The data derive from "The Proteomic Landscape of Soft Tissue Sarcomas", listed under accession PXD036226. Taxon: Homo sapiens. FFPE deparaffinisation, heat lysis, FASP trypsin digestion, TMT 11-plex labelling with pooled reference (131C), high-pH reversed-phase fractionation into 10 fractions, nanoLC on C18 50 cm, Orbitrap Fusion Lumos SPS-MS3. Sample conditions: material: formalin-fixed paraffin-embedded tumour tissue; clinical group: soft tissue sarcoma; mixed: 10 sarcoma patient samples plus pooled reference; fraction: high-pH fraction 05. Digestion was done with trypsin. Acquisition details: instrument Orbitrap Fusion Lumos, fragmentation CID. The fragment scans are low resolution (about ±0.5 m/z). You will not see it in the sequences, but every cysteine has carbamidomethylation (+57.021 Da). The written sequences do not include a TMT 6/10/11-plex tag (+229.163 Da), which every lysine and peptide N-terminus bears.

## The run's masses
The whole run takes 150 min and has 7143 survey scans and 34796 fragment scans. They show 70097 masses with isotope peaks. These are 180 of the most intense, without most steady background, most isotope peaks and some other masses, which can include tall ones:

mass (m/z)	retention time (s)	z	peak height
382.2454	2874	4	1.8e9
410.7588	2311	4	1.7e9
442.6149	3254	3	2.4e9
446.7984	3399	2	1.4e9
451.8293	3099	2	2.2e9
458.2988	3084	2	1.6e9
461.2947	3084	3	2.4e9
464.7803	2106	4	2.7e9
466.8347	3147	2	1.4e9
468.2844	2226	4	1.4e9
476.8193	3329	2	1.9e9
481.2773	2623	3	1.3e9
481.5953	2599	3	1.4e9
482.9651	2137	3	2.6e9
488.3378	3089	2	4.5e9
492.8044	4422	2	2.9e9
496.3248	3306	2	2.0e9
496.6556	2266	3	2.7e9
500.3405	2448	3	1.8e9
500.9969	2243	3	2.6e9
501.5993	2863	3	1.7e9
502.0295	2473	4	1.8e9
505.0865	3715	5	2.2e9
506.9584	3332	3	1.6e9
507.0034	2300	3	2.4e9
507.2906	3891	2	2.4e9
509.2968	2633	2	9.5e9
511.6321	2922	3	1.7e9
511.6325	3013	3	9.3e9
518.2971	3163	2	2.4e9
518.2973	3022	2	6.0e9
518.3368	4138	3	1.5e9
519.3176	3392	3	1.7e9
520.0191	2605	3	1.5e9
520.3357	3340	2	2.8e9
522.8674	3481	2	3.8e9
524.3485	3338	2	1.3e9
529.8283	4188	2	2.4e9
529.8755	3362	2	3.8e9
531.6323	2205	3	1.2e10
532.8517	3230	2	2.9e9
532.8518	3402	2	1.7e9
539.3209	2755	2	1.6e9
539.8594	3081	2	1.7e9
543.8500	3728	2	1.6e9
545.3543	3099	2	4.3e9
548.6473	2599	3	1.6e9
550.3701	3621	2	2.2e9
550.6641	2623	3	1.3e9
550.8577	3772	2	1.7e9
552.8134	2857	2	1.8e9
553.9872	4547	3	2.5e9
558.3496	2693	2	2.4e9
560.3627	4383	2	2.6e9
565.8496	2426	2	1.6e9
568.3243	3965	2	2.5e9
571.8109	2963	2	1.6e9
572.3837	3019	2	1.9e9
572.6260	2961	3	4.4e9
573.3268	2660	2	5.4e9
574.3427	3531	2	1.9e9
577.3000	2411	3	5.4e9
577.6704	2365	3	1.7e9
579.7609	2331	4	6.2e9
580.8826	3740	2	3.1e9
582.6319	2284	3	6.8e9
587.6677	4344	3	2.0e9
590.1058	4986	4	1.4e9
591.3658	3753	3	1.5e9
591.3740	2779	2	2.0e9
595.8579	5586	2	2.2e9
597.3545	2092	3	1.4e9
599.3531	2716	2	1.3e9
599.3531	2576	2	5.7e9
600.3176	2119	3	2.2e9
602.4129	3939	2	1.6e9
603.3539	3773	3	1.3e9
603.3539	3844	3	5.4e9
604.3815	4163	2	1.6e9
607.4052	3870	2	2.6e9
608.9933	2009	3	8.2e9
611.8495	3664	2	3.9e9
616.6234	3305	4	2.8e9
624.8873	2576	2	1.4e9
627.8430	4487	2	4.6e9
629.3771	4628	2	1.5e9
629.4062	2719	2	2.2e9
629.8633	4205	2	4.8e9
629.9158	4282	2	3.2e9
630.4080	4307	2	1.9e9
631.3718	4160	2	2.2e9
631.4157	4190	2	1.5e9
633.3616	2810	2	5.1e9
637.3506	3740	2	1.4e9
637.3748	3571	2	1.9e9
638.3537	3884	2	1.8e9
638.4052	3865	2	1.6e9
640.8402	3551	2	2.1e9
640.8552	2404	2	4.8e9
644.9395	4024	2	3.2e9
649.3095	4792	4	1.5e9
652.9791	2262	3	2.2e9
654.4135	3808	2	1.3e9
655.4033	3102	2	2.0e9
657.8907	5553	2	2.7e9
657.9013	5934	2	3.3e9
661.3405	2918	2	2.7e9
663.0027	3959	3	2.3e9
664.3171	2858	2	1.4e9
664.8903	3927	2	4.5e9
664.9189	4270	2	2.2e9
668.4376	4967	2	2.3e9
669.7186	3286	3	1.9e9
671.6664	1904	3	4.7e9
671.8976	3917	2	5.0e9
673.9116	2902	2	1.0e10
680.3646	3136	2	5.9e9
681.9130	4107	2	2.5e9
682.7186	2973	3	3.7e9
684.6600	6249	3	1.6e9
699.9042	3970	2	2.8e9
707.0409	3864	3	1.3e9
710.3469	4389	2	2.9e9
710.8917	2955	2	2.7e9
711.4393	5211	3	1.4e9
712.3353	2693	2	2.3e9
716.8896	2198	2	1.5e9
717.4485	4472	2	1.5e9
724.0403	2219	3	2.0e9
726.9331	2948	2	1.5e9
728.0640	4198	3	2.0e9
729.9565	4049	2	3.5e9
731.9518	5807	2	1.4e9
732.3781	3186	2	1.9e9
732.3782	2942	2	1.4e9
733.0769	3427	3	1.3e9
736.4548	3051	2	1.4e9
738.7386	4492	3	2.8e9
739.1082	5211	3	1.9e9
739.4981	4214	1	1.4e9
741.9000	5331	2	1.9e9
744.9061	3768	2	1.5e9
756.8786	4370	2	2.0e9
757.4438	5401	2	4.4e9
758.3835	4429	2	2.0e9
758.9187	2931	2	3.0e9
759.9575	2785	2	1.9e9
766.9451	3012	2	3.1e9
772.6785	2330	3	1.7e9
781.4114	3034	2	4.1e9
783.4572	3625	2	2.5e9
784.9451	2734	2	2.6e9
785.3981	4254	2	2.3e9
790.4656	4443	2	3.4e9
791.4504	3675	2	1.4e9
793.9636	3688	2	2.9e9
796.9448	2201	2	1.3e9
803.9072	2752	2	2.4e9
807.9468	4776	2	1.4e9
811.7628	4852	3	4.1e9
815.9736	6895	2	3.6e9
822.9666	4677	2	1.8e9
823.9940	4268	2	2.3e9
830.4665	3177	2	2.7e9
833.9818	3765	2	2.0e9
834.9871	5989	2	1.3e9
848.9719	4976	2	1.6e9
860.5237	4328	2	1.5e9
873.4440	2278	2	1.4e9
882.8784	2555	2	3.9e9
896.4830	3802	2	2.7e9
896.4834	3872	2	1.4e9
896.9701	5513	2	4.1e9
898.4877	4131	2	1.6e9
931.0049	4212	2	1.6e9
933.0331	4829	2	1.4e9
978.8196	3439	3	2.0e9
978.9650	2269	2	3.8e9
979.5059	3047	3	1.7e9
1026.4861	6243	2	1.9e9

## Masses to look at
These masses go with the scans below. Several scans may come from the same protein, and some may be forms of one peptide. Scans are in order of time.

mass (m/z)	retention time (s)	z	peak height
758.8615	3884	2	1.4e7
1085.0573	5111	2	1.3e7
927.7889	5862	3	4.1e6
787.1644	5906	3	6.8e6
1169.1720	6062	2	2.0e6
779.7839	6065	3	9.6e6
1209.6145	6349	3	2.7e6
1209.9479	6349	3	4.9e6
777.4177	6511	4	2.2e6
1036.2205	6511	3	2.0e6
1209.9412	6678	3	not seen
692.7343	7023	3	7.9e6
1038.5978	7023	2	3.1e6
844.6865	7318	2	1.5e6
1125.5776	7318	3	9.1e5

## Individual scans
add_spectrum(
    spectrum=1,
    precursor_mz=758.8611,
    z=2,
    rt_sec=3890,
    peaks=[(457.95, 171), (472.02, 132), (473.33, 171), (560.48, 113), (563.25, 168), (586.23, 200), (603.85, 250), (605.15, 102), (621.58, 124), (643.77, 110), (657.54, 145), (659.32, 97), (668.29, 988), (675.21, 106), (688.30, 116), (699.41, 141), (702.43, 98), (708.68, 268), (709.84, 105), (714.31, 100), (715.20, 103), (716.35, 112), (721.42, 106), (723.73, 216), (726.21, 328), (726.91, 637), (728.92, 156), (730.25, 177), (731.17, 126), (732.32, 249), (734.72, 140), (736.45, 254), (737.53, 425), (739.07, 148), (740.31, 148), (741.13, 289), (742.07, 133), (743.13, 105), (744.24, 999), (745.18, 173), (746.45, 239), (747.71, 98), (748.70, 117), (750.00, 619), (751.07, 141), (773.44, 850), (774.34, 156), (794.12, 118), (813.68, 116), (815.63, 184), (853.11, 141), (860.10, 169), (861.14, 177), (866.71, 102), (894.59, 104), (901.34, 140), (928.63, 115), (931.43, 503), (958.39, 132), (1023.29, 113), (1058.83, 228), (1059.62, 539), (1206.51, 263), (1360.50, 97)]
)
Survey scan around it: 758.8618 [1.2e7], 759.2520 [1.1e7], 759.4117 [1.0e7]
Peak labels:
- y3 +M(+15.99)EY, 457.95
- y4 +Q, 586.23
- y6 +SA, 744.24
- y8 +DV, 958.39
- b5, 773.44
- b7 +SA, 931.43
- b8 +Q, 1059.62
- b9 +M(+15.99), 1206.51
- parent-H2O^2, 750.00
- y6 iso1, 745.18
- b5 iso1, 774.34
Interpretation: LESDVSAQM(+15.99)EY [99%]

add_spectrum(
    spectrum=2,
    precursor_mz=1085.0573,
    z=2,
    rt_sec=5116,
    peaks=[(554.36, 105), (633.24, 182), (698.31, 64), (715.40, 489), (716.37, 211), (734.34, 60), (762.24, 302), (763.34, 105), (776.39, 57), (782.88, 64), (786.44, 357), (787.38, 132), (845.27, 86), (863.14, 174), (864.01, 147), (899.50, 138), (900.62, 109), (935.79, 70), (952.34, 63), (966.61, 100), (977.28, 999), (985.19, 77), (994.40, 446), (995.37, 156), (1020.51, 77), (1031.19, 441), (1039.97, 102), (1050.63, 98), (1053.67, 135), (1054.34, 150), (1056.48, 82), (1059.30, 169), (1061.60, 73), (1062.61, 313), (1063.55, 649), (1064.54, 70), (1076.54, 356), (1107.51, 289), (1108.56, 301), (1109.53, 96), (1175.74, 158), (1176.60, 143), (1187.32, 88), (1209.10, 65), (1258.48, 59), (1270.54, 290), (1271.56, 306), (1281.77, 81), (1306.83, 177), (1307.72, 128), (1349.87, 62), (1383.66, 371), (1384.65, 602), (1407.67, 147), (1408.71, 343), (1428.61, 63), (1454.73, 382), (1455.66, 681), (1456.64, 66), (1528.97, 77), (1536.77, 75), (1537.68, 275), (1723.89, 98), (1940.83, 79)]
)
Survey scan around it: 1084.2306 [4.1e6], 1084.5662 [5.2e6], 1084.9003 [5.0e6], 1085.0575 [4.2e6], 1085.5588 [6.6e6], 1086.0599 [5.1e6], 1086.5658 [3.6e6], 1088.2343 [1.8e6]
Peak labels:
- y7, 715.40
- y8 +A, 786.44
- y9 +L, 899.50
- y10 +Y, 1062.61
- y11 +I, 1175.74
- y12 +M, 1306.83
- y13 +T, 1407.67
- y14 +Q(+0.98), 1536.77
- b4, 633.24
- b5 +Q(+0.98), 762.24
- b7 +TM, 994.40
- b8 +I, 1107.51
- b9 +Y, 1270.54
- b10 +L, 1383.66
- b11 +A, 1454.73
- y7-NH3, 698.31
- b6-H2O, 845.27
- a5, 734.34
- y7 iso1, 716.37
- b5 iso1, 763.34
- y8 iso1, 787.38
- b7 iso1, 995.37
- y11 iso1, 1176.60
- y12 iso1, 1307.72
Interpretation: GCGEQ(+0.98)TMIYLAPTLAASR [90%]

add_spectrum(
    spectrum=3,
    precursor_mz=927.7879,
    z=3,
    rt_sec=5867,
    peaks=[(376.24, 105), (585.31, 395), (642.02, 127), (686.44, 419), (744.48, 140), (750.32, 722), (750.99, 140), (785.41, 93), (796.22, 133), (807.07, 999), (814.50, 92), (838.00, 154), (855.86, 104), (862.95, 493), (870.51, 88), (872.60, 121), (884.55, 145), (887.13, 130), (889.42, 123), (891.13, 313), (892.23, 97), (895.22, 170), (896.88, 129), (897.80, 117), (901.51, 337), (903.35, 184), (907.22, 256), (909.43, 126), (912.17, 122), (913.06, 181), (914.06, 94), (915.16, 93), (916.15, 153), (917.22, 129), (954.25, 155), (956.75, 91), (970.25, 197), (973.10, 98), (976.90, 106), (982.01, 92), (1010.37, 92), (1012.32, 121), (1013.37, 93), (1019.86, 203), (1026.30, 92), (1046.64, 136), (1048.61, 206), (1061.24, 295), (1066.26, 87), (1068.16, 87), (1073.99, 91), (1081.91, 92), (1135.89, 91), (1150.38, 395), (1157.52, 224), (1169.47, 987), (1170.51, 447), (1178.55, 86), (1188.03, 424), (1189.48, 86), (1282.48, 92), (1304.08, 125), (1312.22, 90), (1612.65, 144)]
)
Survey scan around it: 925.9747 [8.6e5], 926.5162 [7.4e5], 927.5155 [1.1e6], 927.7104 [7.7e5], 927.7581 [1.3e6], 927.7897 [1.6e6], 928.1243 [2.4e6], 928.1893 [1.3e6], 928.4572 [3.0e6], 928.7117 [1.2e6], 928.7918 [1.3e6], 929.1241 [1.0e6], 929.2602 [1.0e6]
Peak labels:
- y6, 785.41
- y10, 1169.47
- y10^2, 585.31
- y11 +I, 1282.48
- y11^2, 642.02
- y15^2, 870.51
- y19^2, 1048.61
- b4, 686.44
- b9, 1157.52
- b12^2 +PNM, 750.32
- b13 +I, 1612.65
- b13^2, 807.07
- b14^2 +P, 855.86
- b15^2 +D, 913.06
- b22^2, 1304.08
- y10 iso1, 1170.51
Interpretation: TLEIPGN(+0.98)SDPNMIPDGDFNSYVR [75%]; alternatively something unlisted [25%]

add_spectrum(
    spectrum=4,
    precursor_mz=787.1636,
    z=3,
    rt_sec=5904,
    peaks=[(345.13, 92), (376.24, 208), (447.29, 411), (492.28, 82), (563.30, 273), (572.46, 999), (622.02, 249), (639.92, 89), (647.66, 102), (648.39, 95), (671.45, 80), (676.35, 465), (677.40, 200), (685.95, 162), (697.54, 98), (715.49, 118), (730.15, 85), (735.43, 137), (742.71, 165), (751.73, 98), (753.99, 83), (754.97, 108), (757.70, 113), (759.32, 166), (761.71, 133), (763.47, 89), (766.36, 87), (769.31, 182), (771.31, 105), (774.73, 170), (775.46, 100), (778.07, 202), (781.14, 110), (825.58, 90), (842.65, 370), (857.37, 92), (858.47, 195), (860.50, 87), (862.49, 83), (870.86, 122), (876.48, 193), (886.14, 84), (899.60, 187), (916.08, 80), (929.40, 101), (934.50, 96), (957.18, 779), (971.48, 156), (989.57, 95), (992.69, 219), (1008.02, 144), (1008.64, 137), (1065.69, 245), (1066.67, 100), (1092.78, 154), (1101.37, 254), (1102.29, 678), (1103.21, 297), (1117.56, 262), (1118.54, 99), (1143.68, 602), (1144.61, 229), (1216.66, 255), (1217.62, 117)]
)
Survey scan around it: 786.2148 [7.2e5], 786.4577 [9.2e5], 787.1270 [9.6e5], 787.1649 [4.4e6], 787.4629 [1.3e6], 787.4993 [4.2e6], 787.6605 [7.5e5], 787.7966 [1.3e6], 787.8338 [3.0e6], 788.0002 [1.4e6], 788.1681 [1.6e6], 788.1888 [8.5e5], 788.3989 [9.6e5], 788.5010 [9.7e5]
Peak labels: no assignments
Interpretation: not identified

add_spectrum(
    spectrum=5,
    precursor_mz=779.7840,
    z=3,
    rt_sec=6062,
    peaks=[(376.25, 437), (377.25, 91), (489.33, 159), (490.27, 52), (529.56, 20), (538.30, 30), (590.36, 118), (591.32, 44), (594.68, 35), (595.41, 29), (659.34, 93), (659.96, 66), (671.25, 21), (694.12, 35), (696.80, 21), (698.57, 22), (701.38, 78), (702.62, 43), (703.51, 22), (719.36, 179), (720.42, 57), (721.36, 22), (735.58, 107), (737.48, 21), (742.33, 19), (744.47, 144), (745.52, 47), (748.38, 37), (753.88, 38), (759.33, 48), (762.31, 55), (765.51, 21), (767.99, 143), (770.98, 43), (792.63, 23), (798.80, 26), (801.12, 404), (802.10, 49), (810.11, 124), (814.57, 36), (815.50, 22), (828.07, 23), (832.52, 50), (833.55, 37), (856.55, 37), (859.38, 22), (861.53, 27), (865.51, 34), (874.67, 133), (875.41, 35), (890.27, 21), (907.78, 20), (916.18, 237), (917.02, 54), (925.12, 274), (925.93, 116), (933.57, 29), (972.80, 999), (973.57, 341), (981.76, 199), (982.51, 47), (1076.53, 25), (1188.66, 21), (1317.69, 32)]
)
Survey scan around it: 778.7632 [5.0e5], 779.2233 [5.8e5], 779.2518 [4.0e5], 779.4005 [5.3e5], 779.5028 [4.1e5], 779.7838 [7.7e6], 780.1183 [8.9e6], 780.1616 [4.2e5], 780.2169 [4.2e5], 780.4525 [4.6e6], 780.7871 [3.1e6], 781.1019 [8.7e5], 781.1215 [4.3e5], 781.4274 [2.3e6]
Peak labels:
- y1 +K, 376.25
- y2 +L, 489.33
- y3 +T, 590.36
- y4 +E, 719.36
- y5 +L, 832.52
- y6 +T, 933.57
- b8^2, 538.30
- b9 +L, 1188.66
- b10 +E, 1317.69
- b10^2, 659.34
- b13^2 +STL, 810.11
- b14^2 +E, 874.67
- b15^2 +T, 925.12
- b16^2 +L, 981.76
- y4-H2O, 701.38
- y5-H2O, 814.57
- b13-H2O^2, 801.12
- b15-H2O^2, 916.18
- b16-H2O^2, 972.80
- a5 or b12-H2O^2, 744.47
- y1 iso1, 377.25
- y2 iso1, 490.27
- y3 iso1, 591.32
- y4 iso1, 720.42
Interpretation: TVQLTSSELESTLETLK [99%]

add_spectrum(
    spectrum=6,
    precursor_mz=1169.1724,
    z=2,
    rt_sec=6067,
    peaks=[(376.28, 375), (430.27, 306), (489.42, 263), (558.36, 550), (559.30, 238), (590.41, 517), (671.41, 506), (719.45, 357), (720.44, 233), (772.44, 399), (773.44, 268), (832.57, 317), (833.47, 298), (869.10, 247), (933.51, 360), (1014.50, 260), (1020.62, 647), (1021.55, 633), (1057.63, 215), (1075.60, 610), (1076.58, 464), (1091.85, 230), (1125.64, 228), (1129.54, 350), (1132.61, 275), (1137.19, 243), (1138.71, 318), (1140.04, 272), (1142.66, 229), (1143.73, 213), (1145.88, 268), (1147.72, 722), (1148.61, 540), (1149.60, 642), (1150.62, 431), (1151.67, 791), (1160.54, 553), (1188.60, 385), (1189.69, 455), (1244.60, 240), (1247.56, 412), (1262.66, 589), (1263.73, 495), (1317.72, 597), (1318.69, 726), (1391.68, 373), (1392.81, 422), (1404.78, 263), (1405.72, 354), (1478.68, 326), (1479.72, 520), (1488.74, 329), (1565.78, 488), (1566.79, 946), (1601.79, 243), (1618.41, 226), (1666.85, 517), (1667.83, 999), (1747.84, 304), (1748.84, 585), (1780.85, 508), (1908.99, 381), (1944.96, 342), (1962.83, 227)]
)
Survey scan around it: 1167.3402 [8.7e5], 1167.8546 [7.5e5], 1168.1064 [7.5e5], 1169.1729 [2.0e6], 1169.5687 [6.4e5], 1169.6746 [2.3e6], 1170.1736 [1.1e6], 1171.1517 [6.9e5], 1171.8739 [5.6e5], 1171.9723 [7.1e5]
The same neutral mass as scan 5, at another charge and at about the same time. Shared peaks include that scan's b9, b10, y1, y2, y3, y4, y5 and y6.
Peak labels:
- y1 +K, 376.28
- y2 +L, 489.42
- y3 +T, 590.41
- y4 +E, 719.45
- y5 +L, 832.57
- y6 +T, 933.51
- y7 +S, 1020.62
- y8 +E, 1149.60
- y9 +L, 1262.66
- y10 +E, 1391.68
- y11 +S, 1478.68
- y12 +S, 1565.78
- y13 +T, 1666.85
- b2 +TV, 430.27
- b3 +Q, 558.36
- b4 +L, 671.41
- b5 +T, 772.44
- b8 +SSE, 1075.60
- b9 +L, 1188.60
- b10 +E, 1317.72
- b11 +S, 1404.78
- b14 +TLE, 1747.84
- y8-NH3, 1132.61
- b8-H2O, 1057.63
- b13-NH3, 1601.79
- b3 iso1, 559.30
- b8 iso1, 1076.58
- y8 iso1, 1150.62
- y9 iso1, 1263.73
Interpretation: TVQLTSSELESTLETLK [99%]

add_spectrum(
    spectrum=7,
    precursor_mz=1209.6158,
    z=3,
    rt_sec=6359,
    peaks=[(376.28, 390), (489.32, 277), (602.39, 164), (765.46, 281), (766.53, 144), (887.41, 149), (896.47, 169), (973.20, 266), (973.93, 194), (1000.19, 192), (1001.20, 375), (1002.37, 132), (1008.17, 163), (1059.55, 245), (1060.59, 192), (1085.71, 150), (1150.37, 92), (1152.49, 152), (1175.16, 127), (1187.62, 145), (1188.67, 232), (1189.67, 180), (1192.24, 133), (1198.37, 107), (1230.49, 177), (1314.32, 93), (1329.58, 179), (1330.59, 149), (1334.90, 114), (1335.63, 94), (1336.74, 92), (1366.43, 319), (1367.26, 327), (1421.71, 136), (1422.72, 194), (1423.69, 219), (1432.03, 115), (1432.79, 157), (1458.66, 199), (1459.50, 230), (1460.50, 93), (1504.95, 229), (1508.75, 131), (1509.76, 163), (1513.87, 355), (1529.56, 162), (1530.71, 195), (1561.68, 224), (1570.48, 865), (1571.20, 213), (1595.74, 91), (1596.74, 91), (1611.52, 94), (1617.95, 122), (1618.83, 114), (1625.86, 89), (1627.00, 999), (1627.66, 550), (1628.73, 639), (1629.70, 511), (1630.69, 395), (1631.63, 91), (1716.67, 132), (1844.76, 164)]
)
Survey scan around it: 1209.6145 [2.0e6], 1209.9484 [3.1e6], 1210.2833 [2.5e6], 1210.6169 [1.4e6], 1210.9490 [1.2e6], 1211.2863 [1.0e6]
Peak labels:
- y1 +K, 376.28
- y2 +L, 489.32
- y3 +L, 602.39
- y4 +Y, 765.46
- y5 +M, 896.47
- y6 +Y, 1059.55
- y7 +Q, 1187.62
- y9 +SF, 1421.71
- y10 +S, 1508.75
- y11 +S, 1595.74
- y15^2, 1000.19
- b6, 887.41
- b9 +N(+0.98)NN, 1230.49
- b10 +V, 1329.58
- b11 +E, 1458.66
- b12 +A, 1529.56
- b13 +V, 1628.73
- b16^2 +SQT, 973.20
- b23^2, 1366.43
- b24^2 +M, 1432.03
- b24-H2O^2, 1422.72
- y4 iso1, 766.53
- y6 iso1, 1060.59
- b10 iso1, 1330.59
- y11 iso1, 1596.74
- b13 iso1, 1629.70
Interpretation: NSVDELN(+0.98)NNVEAVSQTSSSSFQYMYLLK [50%]; alternatively NSVDELNNN(+0.98)VEAVSQTSSSSFQYMYLLK [25%]; alternatively NSVDELNN(+0.98)NVEAVSQTSSSSFQYMYLLK [20%]; alternatively N(+0.98)SVDELNNNVEAVSQTSSSSFQYMYLLK [5%]
Positional isomers that this scan does not fully resolve.

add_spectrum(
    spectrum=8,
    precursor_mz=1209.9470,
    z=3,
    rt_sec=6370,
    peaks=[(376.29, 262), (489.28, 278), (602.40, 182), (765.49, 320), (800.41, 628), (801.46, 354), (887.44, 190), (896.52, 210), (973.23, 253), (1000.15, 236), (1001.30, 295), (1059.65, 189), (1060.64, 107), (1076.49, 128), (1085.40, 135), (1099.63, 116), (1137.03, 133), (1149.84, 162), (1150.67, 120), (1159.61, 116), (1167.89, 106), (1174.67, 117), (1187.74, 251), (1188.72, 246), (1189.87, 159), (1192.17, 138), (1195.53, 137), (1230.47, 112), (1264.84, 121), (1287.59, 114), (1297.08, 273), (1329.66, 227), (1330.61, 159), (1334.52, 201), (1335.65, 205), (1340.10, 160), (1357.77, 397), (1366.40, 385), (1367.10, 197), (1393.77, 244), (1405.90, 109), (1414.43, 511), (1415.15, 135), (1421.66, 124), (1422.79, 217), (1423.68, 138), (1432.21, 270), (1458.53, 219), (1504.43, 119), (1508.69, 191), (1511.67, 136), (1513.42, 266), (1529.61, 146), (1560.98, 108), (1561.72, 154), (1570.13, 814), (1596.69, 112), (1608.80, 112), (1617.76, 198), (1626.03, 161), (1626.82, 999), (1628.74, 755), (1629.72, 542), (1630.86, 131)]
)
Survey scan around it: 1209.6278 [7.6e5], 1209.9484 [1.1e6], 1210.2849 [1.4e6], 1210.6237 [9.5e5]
Peak labels:
- y1 +K, 376.29
- y2 +L, 489.28
- y3 +L, 602.40
- y4 +Y, 765.49
- y5 +M, 896.52
- y6 +Y, 1059.65
- y7 +Q, 1187.74
- y9 +SF, 1421.66
- y10 +S, 1508.69
- y15^2, 1000.15
- y17^2 +AV, 1085.40
- y18^2 +E, 1149.84
- b6, 887.44
- b9 +NN(+0.98)N, 1230.47
- b10 +V, 1329.66
- b11 +E, 1458.53
- b12 +A, 1529.61
- b13 +V, 1628.74
- b16^2 +SQT, 973.23
- b23^2, 1366.40
- b25^2 +MY, 1513.42
- b26^2 +L, 1570.13
- b12-H2O, 1511.67
- b24-H2O^2, 1422.79
- y6 iso1, 1060.64
- b10 iso1, 1330.61
- b13 iso1, 1629.72
Interpretation: NSVDELNN(+0.98)NVEAVSQTSSSSFQYMYLLK selected as M+1 [25%]; alternatively NSVDELNNN(+0.98)VEAVSQTSSSSFQ(+0.98)YMYLLK [15%]; alternatively NSVDELNN(+0.98)NVEAVSQTSSSSFQ(+0.98)YMYLLK [15%]; alternatively NSVDELNNN(+0.98)VEAVSQ(+0.98)TSSSSFQYMYLLK [10%]; alternatively something unlisted [35%]

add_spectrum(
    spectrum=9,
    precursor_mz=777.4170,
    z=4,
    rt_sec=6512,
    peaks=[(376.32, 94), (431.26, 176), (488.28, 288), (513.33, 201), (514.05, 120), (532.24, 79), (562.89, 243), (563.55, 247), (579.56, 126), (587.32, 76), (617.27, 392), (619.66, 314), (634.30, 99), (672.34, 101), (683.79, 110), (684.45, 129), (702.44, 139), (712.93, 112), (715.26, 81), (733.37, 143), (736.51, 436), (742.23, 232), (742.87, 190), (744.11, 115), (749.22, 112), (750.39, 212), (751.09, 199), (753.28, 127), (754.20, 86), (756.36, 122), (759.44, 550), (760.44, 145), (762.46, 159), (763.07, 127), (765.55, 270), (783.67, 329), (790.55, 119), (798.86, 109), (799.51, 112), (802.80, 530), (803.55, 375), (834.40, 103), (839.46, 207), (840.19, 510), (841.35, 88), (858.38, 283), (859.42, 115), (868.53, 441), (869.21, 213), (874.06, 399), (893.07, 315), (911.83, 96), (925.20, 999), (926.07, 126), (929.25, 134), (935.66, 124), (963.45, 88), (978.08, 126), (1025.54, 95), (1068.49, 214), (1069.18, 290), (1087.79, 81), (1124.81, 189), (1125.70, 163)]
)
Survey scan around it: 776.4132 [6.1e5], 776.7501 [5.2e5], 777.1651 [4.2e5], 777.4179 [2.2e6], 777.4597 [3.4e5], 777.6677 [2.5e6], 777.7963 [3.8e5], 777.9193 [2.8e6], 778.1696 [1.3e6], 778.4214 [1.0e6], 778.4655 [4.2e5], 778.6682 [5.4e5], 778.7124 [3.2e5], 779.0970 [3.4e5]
Peak labels:
- y4, 431.26
- y5 +G, 488.28
- y6 +V, 587.32
- y7 +D, 702.44
- y8 +G, 759.44
- y9 +V, 858.38
- b14^2, 802.80
- b15^2 +M, 868.53
- b16^2 +I, 925.20
- b19^2 or y11-H2O, 1068.49
- y8 iso1, 760.44
- y9 iso1, 859.42
Interpretation: SALQAIGVEAHQAVMIGDDIVGDVGGAQR [99%]

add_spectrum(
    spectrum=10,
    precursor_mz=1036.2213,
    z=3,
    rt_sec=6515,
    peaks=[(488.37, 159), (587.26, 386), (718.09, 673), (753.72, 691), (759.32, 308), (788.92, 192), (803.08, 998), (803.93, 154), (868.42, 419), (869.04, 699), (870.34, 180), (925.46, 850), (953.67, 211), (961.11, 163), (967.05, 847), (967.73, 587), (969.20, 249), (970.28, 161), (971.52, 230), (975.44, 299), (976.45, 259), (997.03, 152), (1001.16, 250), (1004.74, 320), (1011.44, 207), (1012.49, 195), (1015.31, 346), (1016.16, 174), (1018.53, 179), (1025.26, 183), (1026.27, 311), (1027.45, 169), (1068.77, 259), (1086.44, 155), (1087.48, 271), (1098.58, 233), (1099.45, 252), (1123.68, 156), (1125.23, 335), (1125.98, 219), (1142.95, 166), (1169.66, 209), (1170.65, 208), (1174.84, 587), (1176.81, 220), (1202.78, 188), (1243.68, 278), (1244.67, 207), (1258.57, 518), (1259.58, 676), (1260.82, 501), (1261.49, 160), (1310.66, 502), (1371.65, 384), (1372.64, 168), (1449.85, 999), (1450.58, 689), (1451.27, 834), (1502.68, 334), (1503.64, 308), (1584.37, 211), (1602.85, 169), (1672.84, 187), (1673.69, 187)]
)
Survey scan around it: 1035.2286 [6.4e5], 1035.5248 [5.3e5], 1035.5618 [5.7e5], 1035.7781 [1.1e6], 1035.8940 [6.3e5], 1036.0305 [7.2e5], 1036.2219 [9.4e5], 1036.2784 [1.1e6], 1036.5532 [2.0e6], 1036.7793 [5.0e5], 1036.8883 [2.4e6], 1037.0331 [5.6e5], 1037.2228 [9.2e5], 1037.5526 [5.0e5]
Same neutral mass as scan 9, in a different charge state and at about the same time. Shared peaks include that scan's b14^2, b15^2, b16^2, y6 and y8.
Peak labels:
- y6, 587.26
- y8 +GD, 759.32
- y10 +IV, 971.52
- y11 +D, 1086.44
- y13 +GD, 1258.57
- y14 +I, 1371.65
- y15 +M, 1502.68
- y17 +AV, 1672.84
- y20^2 +AHQ, 1004.74
- b7, 870.34
- b9 +VE, 1098.58
- b10 +A, 1169.66
- b12^2 +HQ, 718.09
- b13^2 +A, 753.72
- b14^2 +V, 803.08
- b15^2 +M, 868.42
- b16^2 +I, 925.46
- b17^2 +G, 953.67
- b18^2 +D, 1011.44
- b19^2 +D, 1068.77
- b20^2 +I, 1125.23
- b21^2 +V, 1174.84
- b24^2 +GDV, 1310.66
- y14 iso1, 1372.64
- y15 iso1, 1503.64
- y17 iso1, 1673.69
Interpretation: SALQAIGVEAHQAVMIGDDIVGDVGGAQR [99%]

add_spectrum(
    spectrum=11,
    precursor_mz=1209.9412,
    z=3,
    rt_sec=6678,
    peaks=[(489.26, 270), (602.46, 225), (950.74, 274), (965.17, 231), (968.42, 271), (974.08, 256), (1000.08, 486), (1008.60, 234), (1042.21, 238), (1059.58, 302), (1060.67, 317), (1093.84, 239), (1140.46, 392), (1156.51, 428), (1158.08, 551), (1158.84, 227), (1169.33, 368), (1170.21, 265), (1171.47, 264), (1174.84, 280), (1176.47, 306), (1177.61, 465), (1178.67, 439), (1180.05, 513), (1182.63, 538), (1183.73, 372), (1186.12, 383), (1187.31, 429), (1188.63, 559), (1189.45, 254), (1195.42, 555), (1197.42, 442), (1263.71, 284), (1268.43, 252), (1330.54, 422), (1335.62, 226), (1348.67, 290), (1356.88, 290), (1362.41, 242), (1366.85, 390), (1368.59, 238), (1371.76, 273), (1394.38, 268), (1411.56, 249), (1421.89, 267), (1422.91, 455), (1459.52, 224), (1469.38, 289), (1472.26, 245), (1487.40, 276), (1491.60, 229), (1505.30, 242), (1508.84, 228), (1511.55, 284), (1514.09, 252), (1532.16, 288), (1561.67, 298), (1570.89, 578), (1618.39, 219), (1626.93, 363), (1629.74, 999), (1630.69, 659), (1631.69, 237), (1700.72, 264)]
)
Peak labels:
- y2 +LK, 489.26
- y3 +L, 602.46
- y6 +YMY, 1059.58
- y9 +SFQ, 1421.89
- y10 +S, 1508.84
- y15^2, 1000.08
- b10, 1330.54
- b11 +E, 1459.52
- b13 +AV, 1629.74
- b18^2, 1060.67
- b23^2, 1366.85
- b25^2 +MY, 1514.09
- b27^2 +LL, 1626.93
- y24^2 or y10-NH3, 1491.60
- b13 iso1, 1630.69
Interpretation: N(+0.98)SVDELNN(+0.98)NVEAVSQTSSSSFQYMYLLK [15%]; alternatively N(+0.98)SVDELN(+0.98)NNVEAVSQTSSSSFQYMYLLK [15%]; alternatively N(+0.98)SVDELNNN(+0.98)VEAVSQTSSSSFQYMYLLK [15%]; alternatively NSVDELN(+0.98)NN(+0.98)VEAVSQTSSSSFQYMYLLK [15%]; alternatively something unlisted [40%]
Positional isomers that this scan does not fully resolve.

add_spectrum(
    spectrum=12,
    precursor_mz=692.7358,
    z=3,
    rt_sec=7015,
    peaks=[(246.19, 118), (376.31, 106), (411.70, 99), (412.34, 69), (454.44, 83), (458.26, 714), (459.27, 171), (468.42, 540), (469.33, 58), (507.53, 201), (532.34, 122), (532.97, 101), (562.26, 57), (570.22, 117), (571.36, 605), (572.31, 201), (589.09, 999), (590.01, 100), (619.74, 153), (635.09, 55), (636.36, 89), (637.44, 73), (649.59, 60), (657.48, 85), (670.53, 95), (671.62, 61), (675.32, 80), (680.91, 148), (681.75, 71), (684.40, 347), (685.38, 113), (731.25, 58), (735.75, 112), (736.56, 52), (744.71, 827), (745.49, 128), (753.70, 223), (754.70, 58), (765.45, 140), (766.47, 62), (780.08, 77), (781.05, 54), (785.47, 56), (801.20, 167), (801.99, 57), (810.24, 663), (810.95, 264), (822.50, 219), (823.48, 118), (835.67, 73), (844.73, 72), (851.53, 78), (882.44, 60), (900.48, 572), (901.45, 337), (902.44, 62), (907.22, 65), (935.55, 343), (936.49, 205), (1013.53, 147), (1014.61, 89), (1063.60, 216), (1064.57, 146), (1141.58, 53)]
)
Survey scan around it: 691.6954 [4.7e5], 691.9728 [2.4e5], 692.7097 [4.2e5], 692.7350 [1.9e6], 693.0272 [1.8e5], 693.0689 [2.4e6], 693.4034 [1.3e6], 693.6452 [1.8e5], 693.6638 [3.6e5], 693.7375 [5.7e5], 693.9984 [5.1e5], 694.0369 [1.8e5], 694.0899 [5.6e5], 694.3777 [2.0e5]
Peak labels:
- y2 +AR, 246.19
- y4 +PD, 458.26
- y5 +L, 571.36
- y6 +I, 684.40
- y7 +T, 785.47
- y8 +N(+0.98), 900.48
- y9 +L, 1013.53
- y9^2, 507.53
- y10 +Q, 1141.58
- b4, 765.45
- b5 +G, 822.50
- b5^2, 411.70
- b6 +I, 935.55
- b6^2, 468.42
- b7 +Q, 1063.60
- b7^2, 532.34
- b8^2 +L, 589.09
- b11^2 +N(+0.98)TI, 753.70
- b12^2 +L, 810.24
- y8-H2O, 882.44
- b11-H2O^2, 744.71
- b12-H2O^2, 801.20
- y4 iso1, 459.27
- y5 iso1, 572.31
- y6 iso1, 685.38
- b4 iso1, 766.47
- b5 iso1, 823.48
- y8 iso1, 901.45
- b6 iso1, 936.49
- y9 iso1, 1014.61
- b7 iso1, 1064.57
Interpretation: FFLQGIQLN(+0.98)TILPDAR [90%]

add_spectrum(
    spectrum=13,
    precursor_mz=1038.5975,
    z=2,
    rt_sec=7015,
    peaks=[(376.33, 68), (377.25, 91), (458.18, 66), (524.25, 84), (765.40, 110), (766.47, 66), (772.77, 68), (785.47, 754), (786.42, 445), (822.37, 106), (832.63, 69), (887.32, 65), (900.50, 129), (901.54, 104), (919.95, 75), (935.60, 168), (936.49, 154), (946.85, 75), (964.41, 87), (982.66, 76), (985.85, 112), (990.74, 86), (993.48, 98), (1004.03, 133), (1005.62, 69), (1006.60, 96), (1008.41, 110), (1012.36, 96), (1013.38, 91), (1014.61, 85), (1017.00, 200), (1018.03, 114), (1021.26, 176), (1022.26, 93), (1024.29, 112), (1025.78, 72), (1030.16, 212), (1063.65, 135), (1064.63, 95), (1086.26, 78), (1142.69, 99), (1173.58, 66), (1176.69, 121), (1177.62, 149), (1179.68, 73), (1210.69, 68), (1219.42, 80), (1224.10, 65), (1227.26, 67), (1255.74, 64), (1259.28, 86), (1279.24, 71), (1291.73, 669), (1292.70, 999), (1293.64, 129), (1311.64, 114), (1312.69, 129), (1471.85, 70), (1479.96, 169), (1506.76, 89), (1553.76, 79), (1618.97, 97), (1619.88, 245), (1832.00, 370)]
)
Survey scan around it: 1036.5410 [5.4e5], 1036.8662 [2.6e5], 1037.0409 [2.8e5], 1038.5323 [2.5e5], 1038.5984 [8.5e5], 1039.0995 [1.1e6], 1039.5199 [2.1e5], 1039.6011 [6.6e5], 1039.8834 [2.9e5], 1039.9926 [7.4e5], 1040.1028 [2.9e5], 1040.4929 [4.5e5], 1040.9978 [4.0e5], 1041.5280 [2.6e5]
Same neutral mass as scan 12, in a different charge state and at about the same time. Recurring here: scan 12's b4, b5, b6, b7, y4, y7 and y8.
Peak labels:
- y4, 458.18
- y7 +TIL, 785.47
- y8 +N(+0.98), 900.50
- y12, 1311.64
- b1 +F, 377.25
- b2 +F, 524.25
- b4 +LQ, 765.40
- b5 +G, 822.37
- b6 +I, 935.60
- b7 +Q, 1063.65
- b8 +L, 1176.69
- b9 +N(+0.98), 1291.73
- b12 +TIL, 1618.97
- b4 iso1, 766.47
- y7 iso1, 786.42
- b7 iso1, 1064.63
Interpretation: FFLQGIQLN(+0.98)TILPDAR [99%]

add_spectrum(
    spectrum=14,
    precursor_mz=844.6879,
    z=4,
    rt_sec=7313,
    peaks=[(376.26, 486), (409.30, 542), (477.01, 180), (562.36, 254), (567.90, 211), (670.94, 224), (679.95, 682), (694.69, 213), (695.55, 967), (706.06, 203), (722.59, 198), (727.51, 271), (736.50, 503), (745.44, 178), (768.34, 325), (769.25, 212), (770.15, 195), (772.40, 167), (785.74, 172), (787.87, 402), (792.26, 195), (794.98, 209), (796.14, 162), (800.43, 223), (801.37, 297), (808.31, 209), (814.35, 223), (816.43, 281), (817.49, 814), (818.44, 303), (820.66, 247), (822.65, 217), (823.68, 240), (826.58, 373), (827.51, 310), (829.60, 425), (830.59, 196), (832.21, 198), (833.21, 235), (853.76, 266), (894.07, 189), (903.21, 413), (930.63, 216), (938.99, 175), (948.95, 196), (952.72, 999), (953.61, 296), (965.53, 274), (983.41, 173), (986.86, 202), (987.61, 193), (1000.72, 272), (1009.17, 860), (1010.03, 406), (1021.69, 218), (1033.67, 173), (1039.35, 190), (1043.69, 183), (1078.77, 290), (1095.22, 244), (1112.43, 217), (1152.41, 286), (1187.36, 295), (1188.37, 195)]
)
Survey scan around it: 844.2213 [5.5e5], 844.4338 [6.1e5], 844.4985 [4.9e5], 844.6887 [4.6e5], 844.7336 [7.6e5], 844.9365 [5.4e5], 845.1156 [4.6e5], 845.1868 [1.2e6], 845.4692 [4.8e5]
Peak labels:
- y1 +K, 376.26
- y2 +W, 562.36
- y5 +PGT, 817.49
- y5^2, 409.30
- y7 +SE, 1033.67
- y10^2 +PDI, 679.95
- y11^2 +I, 736.50
- b4, 768.34
- b12^2, 829.60
- b13^2 +F, 903.21
- b14^2 +V, 952.72
- b15^2 +I, 1009.17
- y5-NH3, 800.43
- b13-H2O^2, 894.07
- y5 iso1, 818.44
Interpretation: EVYM(+15.99)PSSIFQDDFVIPDISEPGTWK selected as M+1 [80%]; alternatively EVYMP(+15.99)SSIFQDDFVIPDISEPGTWK selected as M+1 [5%]
Positional isomers that this scan does not fully resolve.

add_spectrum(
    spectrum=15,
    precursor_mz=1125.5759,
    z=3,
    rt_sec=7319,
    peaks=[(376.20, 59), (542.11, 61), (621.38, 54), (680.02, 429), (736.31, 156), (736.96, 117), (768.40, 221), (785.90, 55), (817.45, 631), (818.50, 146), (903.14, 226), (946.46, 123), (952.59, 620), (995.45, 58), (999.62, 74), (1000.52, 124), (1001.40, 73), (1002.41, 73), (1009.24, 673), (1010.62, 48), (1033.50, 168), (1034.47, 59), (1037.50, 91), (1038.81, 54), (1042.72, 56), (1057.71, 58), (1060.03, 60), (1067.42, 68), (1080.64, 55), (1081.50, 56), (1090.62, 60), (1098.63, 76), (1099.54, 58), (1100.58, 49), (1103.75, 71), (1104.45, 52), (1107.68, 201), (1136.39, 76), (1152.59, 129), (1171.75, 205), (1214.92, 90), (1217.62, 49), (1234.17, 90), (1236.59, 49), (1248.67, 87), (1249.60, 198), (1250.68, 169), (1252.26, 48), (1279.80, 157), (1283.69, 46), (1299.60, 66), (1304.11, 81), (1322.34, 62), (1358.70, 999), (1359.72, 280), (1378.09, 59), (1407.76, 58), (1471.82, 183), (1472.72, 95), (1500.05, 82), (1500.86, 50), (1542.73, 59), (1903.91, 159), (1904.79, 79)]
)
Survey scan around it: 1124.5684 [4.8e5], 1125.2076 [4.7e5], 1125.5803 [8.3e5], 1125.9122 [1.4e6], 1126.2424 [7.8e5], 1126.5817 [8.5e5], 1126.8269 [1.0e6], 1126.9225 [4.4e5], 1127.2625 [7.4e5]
Peak labels:
- y1 +K, 376.20
- y5, 817.45
- y6 +E, 946.46
- y7 +S, 1033.50
- y10 +PDI, 1358.70
- y10^2, 680.02
- y11 +I, 1471.82
- y11^2, 736.31
- y12^2 +V, 785.90
- y16^2, 1038.81
- y21^2, 1304.11
- b3 +EVY, 621.38
- b4 +M(+15.99), 768.40
- b8, 1152.59
- b9 +F, 1299.60
- b11 +QD, 1542.73
- b13^2 +DF, 903.14
- b14 +V, 1903.91
- b14^2, 952.59
- b15^2 +I, 1009.24
- b16^2 +P, 1057.71
- b18^2 +DI, 1171.75
- b19^2 +S, 1214.92
- b20^2 +E, 1279.80
- b24^2 or y24-H2O^2, 1500.05
- y5 iso1, 818.50
- y7 iso1, 1034.47
- y10 iso1, 1359.72
- y11 iso1, 1472.72
- b14 iso1, 1904.79
Interpretation: EVYM(+15.99)PSSIFQDDFVIPDISEPGTWK [99%]

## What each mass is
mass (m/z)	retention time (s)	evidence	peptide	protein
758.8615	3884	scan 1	LESDVSAQM(+15.99)EY	FGB
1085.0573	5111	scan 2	GCGEQ(+0.98)TMIYLAPTLAASR	C4A (or a close relative)
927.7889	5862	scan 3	TLEIPGN(+0.98)SDPNMIPDGDFNSYVR (uncertain)	C4A (or a close relative), if the peptide is right
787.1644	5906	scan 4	unknown	-
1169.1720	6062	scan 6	TVQLTSSELESTLETLK	LRPPRC
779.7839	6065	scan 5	TVQLTSSELESTLETLK	LRPPRC
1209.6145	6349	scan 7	NSVDELN(+0.98)NNVEAVSQTSSSSFQYMYLLK (site uncertain)	FGB
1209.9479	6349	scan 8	NSVDELNN(+0.98)NVEAVSQTSSSSFQYMYLLK selected as M+1 (only a guess)	FGB, if the peptide is right
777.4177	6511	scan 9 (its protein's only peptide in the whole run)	SALQAIGVEAHQAVMIGDDIVGDVGGAQR	LHPP (rests on one peptide)
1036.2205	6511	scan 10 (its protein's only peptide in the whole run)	SALQAIGVEAHQAVMIGDDIVGDVGGAQR	LHPP (rests on one peptide)
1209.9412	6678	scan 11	N(+0.98)SVDELNN(+0.98)NVEAVSQTSSSSFQYMYLLK (only a guess)	FGB, if the peptide is right
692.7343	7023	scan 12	FFLQGIQLN(+0.98)TILPDAR	LAMP1
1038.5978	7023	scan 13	FFLQGIQLN(+0.98)TILPDAR	LAMP1
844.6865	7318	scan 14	EVYM(+15.99)PSSIFQDDFVIPDISEPGTWK selected as M+1 (site uncertain)	C4A (or a close relative)
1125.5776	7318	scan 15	EVYM(+15.99)PSSIFQDDFVIPDISEPGTWK	C4A (or a close relative)

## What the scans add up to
- Scans 1 and 7: 2 peptides of Fibrinogen beta chain (FGB, P02675). These scans cover residues 125-152 and 212-222 of its 491 residues. Scans 8 and 11 may belong here too.
- Scans 2, 14 and 15: 2 peptides of Complement C4-A (C4A, P0C0L4). These scans cover residues 190-214 and 1009-1026 of its 1744 residues. Each could also come from a close relative. Scan 3 may belong here too.